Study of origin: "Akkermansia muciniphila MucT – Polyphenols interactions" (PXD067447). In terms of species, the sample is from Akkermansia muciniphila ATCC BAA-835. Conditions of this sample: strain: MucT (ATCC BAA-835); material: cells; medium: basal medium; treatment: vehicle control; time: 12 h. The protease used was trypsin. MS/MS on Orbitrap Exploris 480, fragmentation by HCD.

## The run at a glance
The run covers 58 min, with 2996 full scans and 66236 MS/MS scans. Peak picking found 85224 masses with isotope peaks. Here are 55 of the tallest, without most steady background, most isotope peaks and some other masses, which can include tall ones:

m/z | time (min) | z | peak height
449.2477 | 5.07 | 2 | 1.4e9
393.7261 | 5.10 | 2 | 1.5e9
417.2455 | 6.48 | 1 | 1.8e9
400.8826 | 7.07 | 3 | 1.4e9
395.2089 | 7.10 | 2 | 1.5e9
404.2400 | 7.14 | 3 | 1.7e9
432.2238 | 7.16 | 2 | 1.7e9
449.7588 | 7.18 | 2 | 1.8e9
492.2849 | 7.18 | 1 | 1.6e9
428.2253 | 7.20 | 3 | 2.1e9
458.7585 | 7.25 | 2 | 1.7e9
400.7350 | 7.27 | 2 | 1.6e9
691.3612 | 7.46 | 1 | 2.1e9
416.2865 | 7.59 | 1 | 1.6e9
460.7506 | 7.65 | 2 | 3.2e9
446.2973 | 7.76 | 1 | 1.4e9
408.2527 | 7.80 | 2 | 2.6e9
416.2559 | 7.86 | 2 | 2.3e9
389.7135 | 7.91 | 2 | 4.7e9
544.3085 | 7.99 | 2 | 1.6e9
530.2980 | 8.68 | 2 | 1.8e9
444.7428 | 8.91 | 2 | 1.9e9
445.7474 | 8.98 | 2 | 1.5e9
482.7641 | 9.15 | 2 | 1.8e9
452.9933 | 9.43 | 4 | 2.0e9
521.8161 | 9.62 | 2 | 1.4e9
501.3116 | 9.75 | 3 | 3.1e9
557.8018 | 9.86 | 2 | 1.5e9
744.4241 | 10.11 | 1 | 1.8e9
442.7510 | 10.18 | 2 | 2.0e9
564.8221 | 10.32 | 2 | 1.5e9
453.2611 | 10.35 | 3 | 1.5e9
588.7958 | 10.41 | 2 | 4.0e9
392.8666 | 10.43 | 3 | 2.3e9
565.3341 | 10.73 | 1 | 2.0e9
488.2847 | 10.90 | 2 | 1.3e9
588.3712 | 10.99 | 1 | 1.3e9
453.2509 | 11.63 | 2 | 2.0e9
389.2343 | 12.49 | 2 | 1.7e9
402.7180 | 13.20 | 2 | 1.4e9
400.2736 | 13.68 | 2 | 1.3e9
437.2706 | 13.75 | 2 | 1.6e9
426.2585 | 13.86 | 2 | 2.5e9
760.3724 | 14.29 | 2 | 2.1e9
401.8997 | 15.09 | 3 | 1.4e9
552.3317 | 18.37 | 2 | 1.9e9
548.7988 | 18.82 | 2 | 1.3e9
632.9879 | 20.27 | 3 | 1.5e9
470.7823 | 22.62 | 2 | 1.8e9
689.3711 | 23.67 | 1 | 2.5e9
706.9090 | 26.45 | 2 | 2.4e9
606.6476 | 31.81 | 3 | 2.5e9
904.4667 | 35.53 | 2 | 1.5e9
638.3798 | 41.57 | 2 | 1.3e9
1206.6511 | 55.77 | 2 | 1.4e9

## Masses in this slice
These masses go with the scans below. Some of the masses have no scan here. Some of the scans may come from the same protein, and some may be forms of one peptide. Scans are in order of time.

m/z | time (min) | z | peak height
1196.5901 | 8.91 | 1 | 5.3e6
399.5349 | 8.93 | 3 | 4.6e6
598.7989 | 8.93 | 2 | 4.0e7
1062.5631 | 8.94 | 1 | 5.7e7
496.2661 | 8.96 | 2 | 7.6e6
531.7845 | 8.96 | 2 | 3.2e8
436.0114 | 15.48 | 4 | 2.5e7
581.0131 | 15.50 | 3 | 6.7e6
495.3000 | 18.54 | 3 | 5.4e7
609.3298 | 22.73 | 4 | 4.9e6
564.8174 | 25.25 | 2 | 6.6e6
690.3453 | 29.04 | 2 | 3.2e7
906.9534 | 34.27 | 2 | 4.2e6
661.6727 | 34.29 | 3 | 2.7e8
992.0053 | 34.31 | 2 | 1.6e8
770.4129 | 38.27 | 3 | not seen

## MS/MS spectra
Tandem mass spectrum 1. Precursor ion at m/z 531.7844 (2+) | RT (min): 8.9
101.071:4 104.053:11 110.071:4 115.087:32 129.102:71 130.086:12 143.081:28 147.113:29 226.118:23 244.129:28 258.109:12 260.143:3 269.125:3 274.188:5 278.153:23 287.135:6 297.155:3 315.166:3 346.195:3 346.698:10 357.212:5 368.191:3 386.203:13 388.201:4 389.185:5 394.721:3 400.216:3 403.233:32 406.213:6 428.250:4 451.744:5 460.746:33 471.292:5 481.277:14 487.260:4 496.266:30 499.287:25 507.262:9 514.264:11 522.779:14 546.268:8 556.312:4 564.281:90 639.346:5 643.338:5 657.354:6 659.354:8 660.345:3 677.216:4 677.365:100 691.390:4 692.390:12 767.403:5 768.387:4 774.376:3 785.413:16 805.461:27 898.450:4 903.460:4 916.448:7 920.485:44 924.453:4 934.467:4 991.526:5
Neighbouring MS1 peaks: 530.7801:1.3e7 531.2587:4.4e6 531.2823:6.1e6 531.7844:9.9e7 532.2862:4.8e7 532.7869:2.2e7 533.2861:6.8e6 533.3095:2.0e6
Fragment assignments: 101.07 -> Q immonium | 104.05 -> M immonium | 115.09 -> a2 | 129.10 -> y1-H2O | 130.09 -> y1-NH3 | 143.08 -> b2 | 147.11 -> y1 | 244.13 -> DK internal | 258.11 -> b3 | 260.14 -> y2-H2O | 269.13 -> GTQ-H2O internal | 278.15 -> y2 | 287.14 -> GTQ internal | 315.17 -> ADK internal | 357.21 -> DKL internal | 368.19 -> b4-H2O | 386.20 -> b4 | 388.20 -> y3-H2O | 389.19 -> y3-NH3 | 394.72 -> y7-NH3++ | 400.22 -> LGTQ internal | 403.23 -> y7++ | 406.21 -> y3 | 428.25 -> ADKL internal | 451.74 -> y8-H2O++ | 460.75 -> y8++ | 471.29 -> a5 | 481.28 -> b5-H2O | 487.26 -> y9-H2O++ | 496.27 -> y9++ | 499.29 -> b5 | 507.26 -> y4 | 522.78 -> parent-H2O++ | 546.27 -> y5-H2O | 556.31 -> b6 | 564.28 -> y5 | 639.35 -> b7-H2O | 657.35 -> b7 | 659.35 -> y6-H2O | 660.35 -> y6-NH3 | 677.37 -> y6 | 767.40 -> b8-H2O | 768.39 -> b8-NH3 | 785.41 -> b8 | 805.46 -> y7 | 898.45 -> b9-H2O | 903.46 -> y8-NH3 | 916.45 -> b9 | 920.49 -> y8 | 991.53 -> y9
Hits: {"AADKLGTQMK": "firm, 99%"}
Protein: Carbamoyl phosphate synthase large chain (carB, B2UPH5)

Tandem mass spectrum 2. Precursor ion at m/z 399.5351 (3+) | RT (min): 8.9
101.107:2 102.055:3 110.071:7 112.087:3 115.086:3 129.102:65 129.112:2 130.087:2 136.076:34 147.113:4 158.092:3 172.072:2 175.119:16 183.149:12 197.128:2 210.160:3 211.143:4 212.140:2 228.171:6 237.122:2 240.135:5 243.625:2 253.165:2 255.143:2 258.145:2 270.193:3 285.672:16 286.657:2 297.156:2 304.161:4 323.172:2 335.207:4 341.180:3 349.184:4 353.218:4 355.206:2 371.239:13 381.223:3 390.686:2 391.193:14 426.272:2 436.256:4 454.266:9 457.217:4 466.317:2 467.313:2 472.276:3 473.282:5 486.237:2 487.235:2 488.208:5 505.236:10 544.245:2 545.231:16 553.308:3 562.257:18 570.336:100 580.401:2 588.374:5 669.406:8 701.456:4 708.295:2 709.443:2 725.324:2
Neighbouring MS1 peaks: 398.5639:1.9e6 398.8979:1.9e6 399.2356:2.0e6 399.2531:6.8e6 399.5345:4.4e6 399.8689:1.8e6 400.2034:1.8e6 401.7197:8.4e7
Fragment assignments: 101.11 -> K immonium | 102.06 -> a1 | 112.09 -> R-NH3 immonium | 136.08 -> Y immonium | 158.09 -> y1-NH3 | 175.12 -> y1 | 240.14 -> b2-H2O | 258.15 -> b2 | 304.16 -> y2 | 353.22 -> b3-H2O | 391.19 -> y3 | 454.27 -> b4-H2O | 472.28 -> b4 | 488.21 -> y4-NH3 | 505.24 -> y4 | 544.25 -> y5-H2O | 545.23 -> y5-NH3 | 562.26 -> y5 | 708.30 -> y6-NH3 | 725.32 -> y6
Hits: {"EKITYGNSER": "firm, 99%"}
Protein: Carbamoyl phosphate synthase large chain (carB, B2UPH5)

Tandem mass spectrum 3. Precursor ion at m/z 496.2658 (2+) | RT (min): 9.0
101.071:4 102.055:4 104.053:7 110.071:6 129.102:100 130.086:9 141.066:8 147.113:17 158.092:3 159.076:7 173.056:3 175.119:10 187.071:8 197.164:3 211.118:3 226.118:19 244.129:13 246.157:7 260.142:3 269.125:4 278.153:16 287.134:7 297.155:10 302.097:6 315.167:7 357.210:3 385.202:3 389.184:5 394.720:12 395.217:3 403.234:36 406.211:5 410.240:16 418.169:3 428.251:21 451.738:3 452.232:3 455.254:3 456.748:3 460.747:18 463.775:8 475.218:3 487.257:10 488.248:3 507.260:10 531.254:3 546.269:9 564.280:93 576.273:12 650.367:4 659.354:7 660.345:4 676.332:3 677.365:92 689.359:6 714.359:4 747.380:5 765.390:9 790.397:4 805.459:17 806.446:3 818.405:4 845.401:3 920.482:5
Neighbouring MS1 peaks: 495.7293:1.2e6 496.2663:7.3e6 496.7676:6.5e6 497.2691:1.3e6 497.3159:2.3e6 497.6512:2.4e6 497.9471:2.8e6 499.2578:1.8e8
Compared with scan 1, the neutral mass is about 71.04 Da lighter. The two peak together, so the shorter may have broken off the longer in the ion source. The peaks in common include scan 1's y3, y4, y5, y6, y7, y7++, y8 and y8++. Shifted by that mass: scan 1's b3 to 187.07 (b2 here), b4 to 315.17 (b3 here), b5 to 428.25 (b4 here).
Fragment assignments: 101.07 -> Q immonium | 104.05 -> M immonium | 129.10 -> y1-H2O | 130.09 -> y1-NH3 | 147.11 -> y1 | 159.08 -> a2 | 187.07 -> b2 | 244.13 -> DK internal | 260.14 -> y2-H2O | 269.13 -> GTQ-H2O internal | 278.15 -> y2 | 287.13 -> GTQ internal | 297.16 -> b3-H2O | 315.17 -> b3 | 389.18 -> y3-NH3 | 394.72 -> y7-NH3++ | 403.23 -> y7++ | 406.21 -> y3 | 410.24 -> b4-H2O | 428.25 -> b4 | 451.74 -> y8-H2O++ | 452.23 -> y8-NH3++ | 460.75 -> y8++ | 487.26 -> parent-H2O++ | 507.26 -> y4 | 546.27 -> y5-H2O | 564.28 -> y5 | 659.35 -> y6-H2O | 677.37 -> y6 | 805.46 -> y7 | 920.48 -> y8
Hits: {"ADKLGTQMK": "firm, 99%"}
Protein: Carbamoyl phosphate synthase large chain (carB, B2UPH5)

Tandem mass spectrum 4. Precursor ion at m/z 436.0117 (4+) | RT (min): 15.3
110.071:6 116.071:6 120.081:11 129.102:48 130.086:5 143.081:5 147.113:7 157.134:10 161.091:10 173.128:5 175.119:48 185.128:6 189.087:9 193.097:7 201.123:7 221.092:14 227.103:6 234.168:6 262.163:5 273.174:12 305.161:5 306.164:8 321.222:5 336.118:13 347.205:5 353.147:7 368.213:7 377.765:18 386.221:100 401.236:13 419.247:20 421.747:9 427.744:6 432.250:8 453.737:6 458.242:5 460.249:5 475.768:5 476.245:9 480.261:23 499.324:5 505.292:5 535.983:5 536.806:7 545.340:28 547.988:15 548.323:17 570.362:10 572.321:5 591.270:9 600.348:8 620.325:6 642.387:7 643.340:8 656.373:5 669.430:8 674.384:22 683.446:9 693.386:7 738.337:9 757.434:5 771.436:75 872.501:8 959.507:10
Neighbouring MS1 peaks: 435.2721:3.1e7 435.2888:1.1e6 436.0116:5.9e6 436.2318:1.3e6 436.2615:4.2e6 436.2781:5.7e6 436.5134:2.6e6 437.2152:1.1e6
Fragment assignments: 129.10 -> y1-H2O | 130.09 -> y1-NH3 | 147.11 -> y1 | 157.13 -> AL-CO internal | 161.09 -> ST-CO internal | 173.13 -> LS-CO internal | 185.13 -> AL internal | 189.09 -> ST internal | 201.12 -> LS internal | 227.10 -> PE internal | 273.17 -> y4++ | 386.22 -> y6++ | 427.74 -> y7-H2O++ | 480.26 -> y8++ | 499.32 -> KKLE internal | 505.29 -> y13+++ | 536.81 -> y9++ | 545.34 -> y4 | 547.99 -> y14+++ | 548.32 -> y14+++ isotope | 572.32 -> y10++ | 656.37 -> y5-H2O | 669.43 -> b6 | 674.38 -> y5 | 693.39 -> y12++ | 757.43 -> y13++ | 771.44 -> y6 | 959.51 -> y8
Hits: {"VKKLEALSTPELREK": "firm, 99%"}
Protein: Carbamoyl phosphate synthase large chain (carB, B2UPH5)

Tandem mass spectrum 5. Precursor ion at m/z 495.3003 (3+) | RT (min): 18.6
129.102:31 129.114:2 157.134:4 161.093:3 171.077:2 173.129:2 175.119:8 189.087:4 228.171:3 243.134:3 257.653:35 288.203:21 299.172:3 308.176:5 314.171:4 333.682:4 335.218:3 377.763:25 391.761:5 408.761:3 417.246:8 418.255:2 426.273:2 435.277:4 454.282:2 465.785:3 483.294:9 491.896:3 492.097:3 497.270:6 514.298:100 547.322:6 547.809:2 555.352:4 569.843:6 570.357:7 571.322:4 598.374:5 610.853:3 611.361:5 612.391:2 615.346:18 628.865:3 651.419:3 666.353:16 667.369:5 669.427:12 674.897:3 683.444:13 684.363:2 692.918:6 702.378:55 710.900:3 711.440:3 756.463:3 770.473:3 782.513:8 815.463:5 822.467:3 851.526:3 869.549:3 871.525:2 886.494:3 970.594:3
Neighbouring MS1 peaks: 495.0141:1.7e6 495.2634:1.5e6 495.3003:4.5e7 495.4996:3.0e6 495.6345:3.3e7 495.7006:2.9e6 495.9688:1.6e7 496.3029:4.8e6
Compared with scan 4, the neutral mass is about 257.14 Da lighter. Recurring here: that scan's b6. Shifted by that mass, divided by the ion's charge: that scan's y4 to 288.20 (y2 here), y5 to 417.25 (y3 here), y6 to 514.30 (y4 here), y6++ to 257.65 (y4++ here), y8 to 702.38 (y6 here).
Fragment assignments: 129.11 -> R immonium | 161.09 -> ST-CO internal | 171.08 -> ST-H2O internal | 175.12 -> y1 | 189.09 -> ST internal | 228.17 -> b2 | 243.13 -> LE internal | 257.65 -> y4++ | 288.20 -> y2 | 299.17 -> y5-H2O++ | 308.18 -> y5++ | 314.17 -> LEA internal | 335.22 -> b6++ | 391.76 -> b7++ | 417.25 -> y3 | 426.27 -> b8-H2O++ | 435.28 -> b8++ | 497.27 -> y4-NH3 | 514.30 -> y4 | 615.35 -> y5 | 628.87 -> y11++ | 651.42 -> b6-H2O | 669.43 -> b6 | 684.36 -> y6-H2O | 692.92 -> y12++ | 702.38 -> y6 | 782.51 -> b7 | 815.46 -> y7 | 869.55 -> b8 | 886.49 -> y8 | 970.59 -> b9
Hits: {"VKKLEALSTPELR": "firm, 99%"}
Protein: Carbamoyl phosphate synthase large chain (carB, B2UPH5)

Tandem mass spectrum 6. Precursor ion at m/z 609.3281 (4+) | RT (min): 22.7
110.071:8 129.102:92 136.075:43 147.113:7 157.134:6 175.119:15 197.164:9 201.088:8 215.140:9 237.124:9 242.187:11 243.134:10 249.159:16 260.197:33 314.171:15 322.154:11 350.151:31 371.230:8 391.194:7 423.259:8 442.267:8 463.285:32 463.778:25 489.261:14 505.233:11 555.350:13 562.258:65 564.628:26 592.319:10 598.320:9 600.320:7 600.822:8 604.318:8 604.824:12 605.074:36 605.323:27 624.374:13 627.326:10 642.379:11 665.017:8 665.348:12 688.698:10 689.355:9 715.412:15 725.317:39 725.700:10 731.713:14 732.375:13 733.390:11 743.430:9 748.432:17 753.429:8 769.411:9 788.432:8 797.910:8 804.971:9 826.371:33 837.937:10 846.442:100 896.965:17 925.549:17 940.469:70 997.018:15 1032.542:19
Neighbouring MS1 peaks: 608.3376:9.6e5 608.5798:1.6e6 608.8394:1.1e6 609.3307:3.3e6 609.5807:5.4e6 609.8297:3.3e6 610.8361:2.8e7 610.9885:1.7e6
Against scan 2, the neutral mass is about 1237.70 Da heavier. Recurring here: scan 2's y1, y3, y4, y5 and y6.
Fragment assignments: 136.08 -> Y immonium | 175.12 -> y1 | 201.09 -> EA internal | 215.14 -> IT internal | 242.19 -> b2 | 243.13 -> LE internal | 314.17 -> LEA internal | 371.23 -> b3 | 391.19 -> y3 | 442.27 -> b4 | 489.26 -> y12+++ | 505.23 -> y4 | 555.35 -> b5 | 562.26 -> y5 | 564.63 -> y14+++ | 598.32 -> y15+++ | 604.82 -> parent-H2O++++ | 605.07 -> parent-NH3++++ | 605.32 -> parent-NH3++++ isotope | 624.37 -> b6-H2O | 627.33 -> y16+++ | 642.38 -> b6 | 665.02 -> y17+++ | 665.35 -> y17+++ isotope | 688.70 -> y18+++ | 725.32 -> y6 | 731.71 -> y19+++ | 733.39 -> y12++ | 743.43 -> b7 | 748.43 -> b13++ | 753.43 -> PELREK internal | 769.41 -> y20+++ | 797.91 -> y13++ | 804.97 -> b14++ | 826.37 -> y7 | 837.94 -> y14-NH3++ | 846.44 -> y14++ | 896.97 -> y15++ | 940.47 -> y16++ | 997.02 -> y17++ | 1032.54 -> y18++
Hits: {"KLEALSTPELREKITYGNSER": "firm, 99%"}
Protein: Carbamoyl phosphate synthase large chain (carB, B2UPH5)

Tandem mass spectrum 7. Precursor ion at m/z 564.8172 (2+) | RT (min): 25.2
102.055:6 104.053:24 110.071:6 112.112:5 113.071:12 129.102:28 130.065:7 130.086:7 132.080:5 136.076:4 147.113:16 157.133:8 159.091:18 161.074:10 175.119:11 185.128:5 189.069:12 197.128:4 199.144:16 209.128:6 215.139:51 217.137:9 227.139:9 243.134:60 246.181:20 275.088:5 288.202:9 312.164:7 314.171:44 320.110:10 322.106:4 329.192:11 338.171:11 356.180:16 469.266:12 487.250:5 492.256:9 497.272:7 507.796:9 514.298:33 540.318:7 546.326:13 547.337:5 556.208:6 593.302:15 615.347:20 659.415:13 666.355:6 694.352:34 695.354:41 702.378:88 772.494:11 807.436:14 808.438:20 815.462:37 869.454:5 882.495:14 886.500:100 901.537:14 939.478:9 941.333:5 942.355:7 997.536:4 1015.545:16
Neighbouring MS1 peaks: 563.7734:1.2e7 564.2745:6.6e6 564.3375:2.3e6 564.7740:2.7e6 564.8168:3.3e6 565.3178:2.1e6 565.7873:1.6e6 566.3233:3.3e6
Against scan 5, the neutral mass is about 355.26 Da lighter. The peaks in common include scan 5's y1, y2, y4, y6, y7 and y8. Moved by the same mass: scan 5's b6 to 314.17 (b3 here).
Fragment assignments: 102.06 -> E immonium | 157.13 -> AL-CO internal | 175.12 -> y1 | 185.13 -> AL internal | 215.14 -> a2 | 243.13 -> b2 | 288.20 -> y2 | 314.17 -> b3 | 497.27 -> y4-NH3 | 514.30 -> y4 | 702.38 -> y6 | 815.46 -> y7 | 886.50 -> y8 | 997.54 -> y9-H2O | 1015.55 -> y9
Hits: {"LEALSTPELR": "firm, 99%"}
Protein: Carbamoyl phosphate synthase large chain (carB, B2UPH5)
Another precursor seems to contribute: GMMLTTYPGR, charge 2, m/z 563.77; its peaks: 189.07 -> b2 | 320.11 -> b3 | 329.19 -> y3 | 492.26 -> y4 | 593.30 -> y5 | 694.35 -> y6 | 807.44 -> y7

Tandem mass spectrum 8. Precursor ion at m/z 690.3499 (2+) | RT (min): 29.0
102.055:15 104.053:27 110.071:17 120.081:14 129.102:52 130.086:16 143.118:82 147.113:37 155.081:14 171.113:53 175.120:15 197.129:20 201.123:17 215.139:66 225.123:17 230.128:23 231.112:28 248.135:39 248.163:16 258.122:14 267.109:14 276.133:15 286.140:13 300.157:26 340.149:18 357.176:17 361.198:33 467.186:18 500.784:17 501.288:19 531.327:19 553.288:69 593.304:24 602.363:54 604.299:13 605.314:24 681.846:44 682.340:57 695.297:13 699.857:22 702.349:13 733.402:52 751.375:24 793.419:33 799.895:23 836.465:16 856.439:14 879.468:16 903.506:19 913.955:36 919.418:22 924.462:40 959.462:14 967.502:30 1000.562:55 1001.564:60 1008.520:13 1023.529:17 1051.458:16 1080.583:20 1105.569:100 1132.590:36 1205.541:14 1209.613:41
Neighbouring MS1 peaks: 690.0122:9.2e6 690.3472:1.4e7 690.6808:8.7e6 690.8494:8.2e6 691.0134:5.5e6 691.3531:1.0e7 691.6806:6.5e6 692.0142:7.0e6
Fragment assignments: 102.06 -> E immonium | 104.05 -> M immonium | 120.08 -> F immonium | 129.10 -> y1-H2O | 130.09 -> y1-NH3 | 143.12 -> a2 | 147.11 -> y1 | 171.11 -> b2 | 286.14 -> VGE internal | 357.18 -> b4 | 593.30 -> y5 | 681.85 -> parent-NH3++ | 793.42 -> y7 | 924.46 -> y8 | 1023.53 -> y9
Hits: {"AVGEVMSIGQNFK": "good, 90%"}
Protein: Carbamoyl phosphate synthase large chain (carB, B2UPH5)
Another precursor seems to contribute: ELDIAEHEMPGLMAVREK, charge 3, m/z 690.01; its peaks: 531.33 -> y4 | 602.36 -> y5 | 733.40 -> y6 | 903.51 -> y8 | 1000.56 -> y9

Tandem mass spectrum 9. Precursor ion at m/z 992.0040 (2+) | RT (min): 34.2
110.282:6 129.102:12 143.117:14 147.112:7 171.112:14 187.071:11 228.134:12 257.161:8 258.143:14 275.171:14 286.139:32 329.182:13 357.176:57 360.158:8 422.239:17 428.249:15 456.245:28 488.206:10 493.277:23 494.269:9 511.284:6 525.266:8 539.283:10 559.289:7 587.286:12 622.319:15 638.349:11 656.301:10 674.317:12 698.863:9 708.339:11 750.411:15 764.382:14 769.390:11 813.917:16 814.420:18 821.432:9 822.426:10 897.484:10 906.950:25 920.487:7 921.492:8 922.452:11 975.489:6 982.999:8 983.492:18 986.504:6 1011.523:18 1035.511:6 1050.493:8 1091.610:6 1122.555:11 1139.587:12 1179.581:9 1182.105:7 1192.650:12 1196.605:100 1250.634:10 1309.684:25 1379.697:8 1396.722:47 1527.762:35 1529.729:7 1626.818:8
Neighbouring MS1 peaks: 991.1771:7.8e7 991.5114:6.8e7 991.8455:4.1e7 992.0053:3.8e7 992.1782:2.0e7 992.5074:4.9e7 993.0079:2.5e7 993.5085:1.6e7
Against scan 8, this peptide measures about 603.31 Da heavier. The peaks in common include that scan's b2, b4 and y1. Moved by the same mass: scan 8's y5 to 1196.61 (y10 here), y7 to 1396.72 (y12 here), y8 to 1527.76 (y13 here), y9 to 1626.82 (y14 here).
Fragment assignments: 129.10 -> y1-H2O | 143.12 -> a2 | 147.11 -> y1 | 171.11 -> b2 | 187.07 -> GE internal | 228.13 -> b3 | 257.16 -> y2-H2O | 258.14 -> y2-NH3 | 275.17 -> y2 | 286.14 -> VGE internal | 329.18 -> a4 | 357.18 -> b4 | 360.16 -> EVM internal | 422.24 -> y3 | 428.25 -> a5 | 456.25 -> b5 | 493.28 -> y4 | 559.29 -> a6 | 587.29 -> b6 | 622.32 -> y5 | 656.30 -> b7-H2O | 674.32 -> b7 | 698.86 -> y12++ | 750.41 -> y6 | 764.38 -> y13++ | 769.39 -> b8-H2O | 813.92 -> y14++ | 814.42 -> y14++ isotope | 897.48 -> y7 | 906.95 -> y16++ | 983.00 -> parent-H2O++ | 983.49 -> parent-NH3++ | 1011.52 -> y8 | 1122.56 -> y9-NH3 | 1139.59 -> y9 | 1179.58 -> y10-NH3 | 1196.61 -> y10 | 1309.68 -> y11 | 1379.70 -> y12-NH3 | 1396.72 -> y12 | 1527.76 -> y13 | 1626.82 -> y14
Hits: {"AVGEVMSIGQNFKEAFQK": "firm, 99%"}
Protein: Carbamoyl phosphate synthase large chain (carB, B2UPH5)

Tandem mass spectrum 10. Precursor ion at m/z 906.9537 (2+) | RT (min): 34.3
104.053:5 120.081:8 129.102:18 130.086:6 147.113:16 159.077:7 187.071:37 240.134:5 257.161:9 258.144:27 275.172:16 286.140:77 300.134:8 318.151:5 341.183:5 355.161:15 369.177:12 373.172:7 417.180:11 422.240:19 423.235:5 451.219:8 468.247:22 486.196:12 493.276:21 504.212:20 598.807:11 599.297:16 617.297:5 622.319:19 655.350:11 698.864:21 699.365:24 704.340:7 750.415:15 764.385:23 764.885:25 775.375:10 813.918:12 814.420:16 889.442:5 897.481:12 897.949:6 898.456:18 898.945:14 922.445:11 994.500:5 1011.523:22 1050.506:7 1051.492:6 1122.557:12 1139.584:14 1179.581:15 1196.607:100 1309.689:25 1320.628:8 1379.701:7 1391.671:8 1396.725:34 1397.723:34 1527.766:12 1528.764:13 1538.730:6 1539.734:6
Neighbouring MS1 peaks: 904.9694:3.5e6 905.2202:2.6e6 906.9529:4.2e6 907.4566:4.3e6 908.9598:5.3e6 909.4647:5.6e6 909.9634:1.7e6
Compared with scan 9, the neutral mass is about 170.10 Da lighter. The peaks in common include scan 9's y9, y10, y11, y12, y12++, y13, y13++ and y14++. Moved by the same mass: scan 9's b4 to 187.07 (b2 here), b5 to 286.14 (b3 here), b6 to 417.18 (b4 here), b7 to 504.21 (b5 here).
Fragment assignments: 104.05 -> M immonium | 120.08 -> F immonium | 129.10 -> y1-H2O | 130.09 -> y1-NH3 | 147.11 -> y1 | 159.08 -> a2 | 187.07 -> b2 | 257.16 -> y2-H2O | 258.14 -> a3 | 275.17 -> y2 | 286.14 -> b3 | 417.18 -> b4 | 422.24 -> y3 | 493.28 -> y4 | 504.21 -> b5 | 598.81 -> y10++ | 617.30 -> b6 | 622.32 -> y5 | 655.35 -> y11++ | 698.86 -> y12++ | 699.37 -> y12++ isotope | 750.42 -> y6 | 764.39 -> y13++ | 764.89 -> y13++ isotope | 813.92 -> y14++ | 814.42 -> y14++ isotope | 897.48 -> y7 | 897.95 -> parent-H2O++ | 994.50 -> y8-NH3 | 1011.52 -> y8 | 1122.56 -> y9-NH3 | 1139.58 -> y9 | 1179.58 -> y10-NH3 | 1196.61 -> y10 | 1309.69 -> y11 | 1320.63 -> b12 | 1379.70 -> y12-NH3 | 1391.67 -> b13 | 1396.73 -> y12 | 1397.72 -> y12 isotope | 1527.77 -> y13 | 1528.76 -> y13 isotope | 1538.73 -> b14 | 1539.73 -> b14 isotope
Hits: {"GEVMSIGQNFKEAFQK": "firm, 99%"}
Protein: Carbamoyl phosphate synthase large chain (carB, B2UPH5)

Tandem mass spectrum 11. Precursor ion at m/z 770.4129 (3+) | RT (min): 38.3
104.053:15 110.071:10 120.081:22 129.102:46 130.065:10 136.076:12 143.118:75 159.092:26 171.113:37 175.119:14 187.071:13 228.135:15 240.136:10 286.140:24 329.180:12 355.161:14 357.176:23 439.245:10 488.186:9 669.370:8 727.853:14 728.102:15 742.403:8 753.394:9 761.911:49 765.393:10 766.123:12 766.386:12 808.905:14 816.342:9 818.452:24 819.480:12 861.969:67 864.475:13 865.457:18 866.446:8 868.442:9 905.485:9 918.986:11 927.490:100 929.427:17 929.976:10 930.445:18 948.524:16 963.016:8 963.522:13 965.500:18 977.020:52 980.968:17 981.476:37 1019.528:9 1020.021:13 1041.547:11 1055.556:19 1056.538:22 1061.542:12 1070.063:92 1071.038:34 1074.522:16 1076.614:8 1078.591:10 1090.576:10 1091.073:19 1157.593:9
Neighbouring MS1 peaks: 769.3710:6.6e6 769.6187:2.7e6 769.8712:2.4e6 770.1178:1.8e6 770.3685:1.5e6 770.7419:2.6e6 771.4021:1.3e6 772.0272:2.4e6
Relative to scan 9, the neutral mass is about 326.22 Da heavier. Shared peaks include scan 9's b2, b3 and b4. Shifted by that mass, divided by the ion's charge: that scan's y5 to 948.52 (y8 here), y6 to 1076.61 (y9 here), y12++ to 861.97 (y15++ here), y13++ to 927.49 (y16++ here), y14++ to 977.02 (y17++ here).
Fragment assignments: 104.05 -> M immonium | 120.08 -> F immonium | 143.12 -> a2 | 171.11 -> b2 | 175.12 -> y1 | 187.07 -> GE internal | 228.14 -> b3 | 286.14 -> VGE internal | 329.18 -> a4 | 357.18 -> b4 | 669.37 -> y11++ | 753.39 -> y13-NH3++ | 761.91 -> y13++ | 818.45 -> y14++ | 819.48 -> y7 | 861.97 -> y15++ | 918.99 -> y16-NH3++ | 927.49 -> y16++ | 948.52 -> y8 | 977.02 -> y17++ | 1041.55 -> y18++ | 1061.54 -> y19-NH3++ | 1070.06 -> y19++ | 1076.61 -> y9
Hits: {"AVGEVMSIGQNFKEAFQKAVR": "good, 90%"}
Protein: Carbamoyl phosphate synthase large chain (carB, B2UPH5)

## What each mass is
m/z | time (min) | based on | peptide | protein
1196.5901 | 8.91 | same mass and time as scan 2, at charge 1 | EKITYGNSER | carB
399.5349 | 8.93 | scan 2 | EKITYGNSER | carB
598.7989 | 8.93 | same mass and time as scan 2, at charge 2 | EKITYGNSER | carB
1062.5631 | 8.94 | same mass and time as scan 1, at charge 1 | AADKLGTQMK | carB
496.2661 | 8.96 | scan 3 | ADKLGTQMK | carB
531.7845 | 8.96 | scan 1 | AADKLGTQMK | carB
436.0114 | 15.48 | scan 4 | VKKLEALSTPELREK | carB
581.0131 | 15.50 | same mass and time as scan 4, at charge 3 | VKKLEALSTPELREK | carB
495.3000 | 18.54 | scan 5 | VKKLEALSTPELR | carB
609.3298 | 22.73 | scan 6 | KLEALSTPELREKITYGNSER | carB
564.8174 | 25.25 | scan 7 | LEALSTPELR | carB
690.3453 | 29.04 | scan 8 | AVGEVMSIGQNFK | carB
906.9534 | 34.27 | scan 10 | GEVMSIGQNFKEAFQK | carB
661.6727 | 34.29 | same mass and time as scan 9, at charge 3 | AVGEVMSIGQNFKEAFQK | carB
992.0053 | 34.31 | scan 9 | AVGEVMSIGQNFKEAFQK | carB
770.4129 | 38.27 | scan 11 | AVGEVMSIGQNFKEAFQKAVR | carB

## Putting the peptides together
- Scans 1, 2, 3, 4, 5, 6, 7, 8, 9, 10 and 11: 11 peptides of Carbamoyl phosphate synthase large chain (carB, B2UPH5). These scans cover residues 367-397 and 409-431 of its 1064 residues.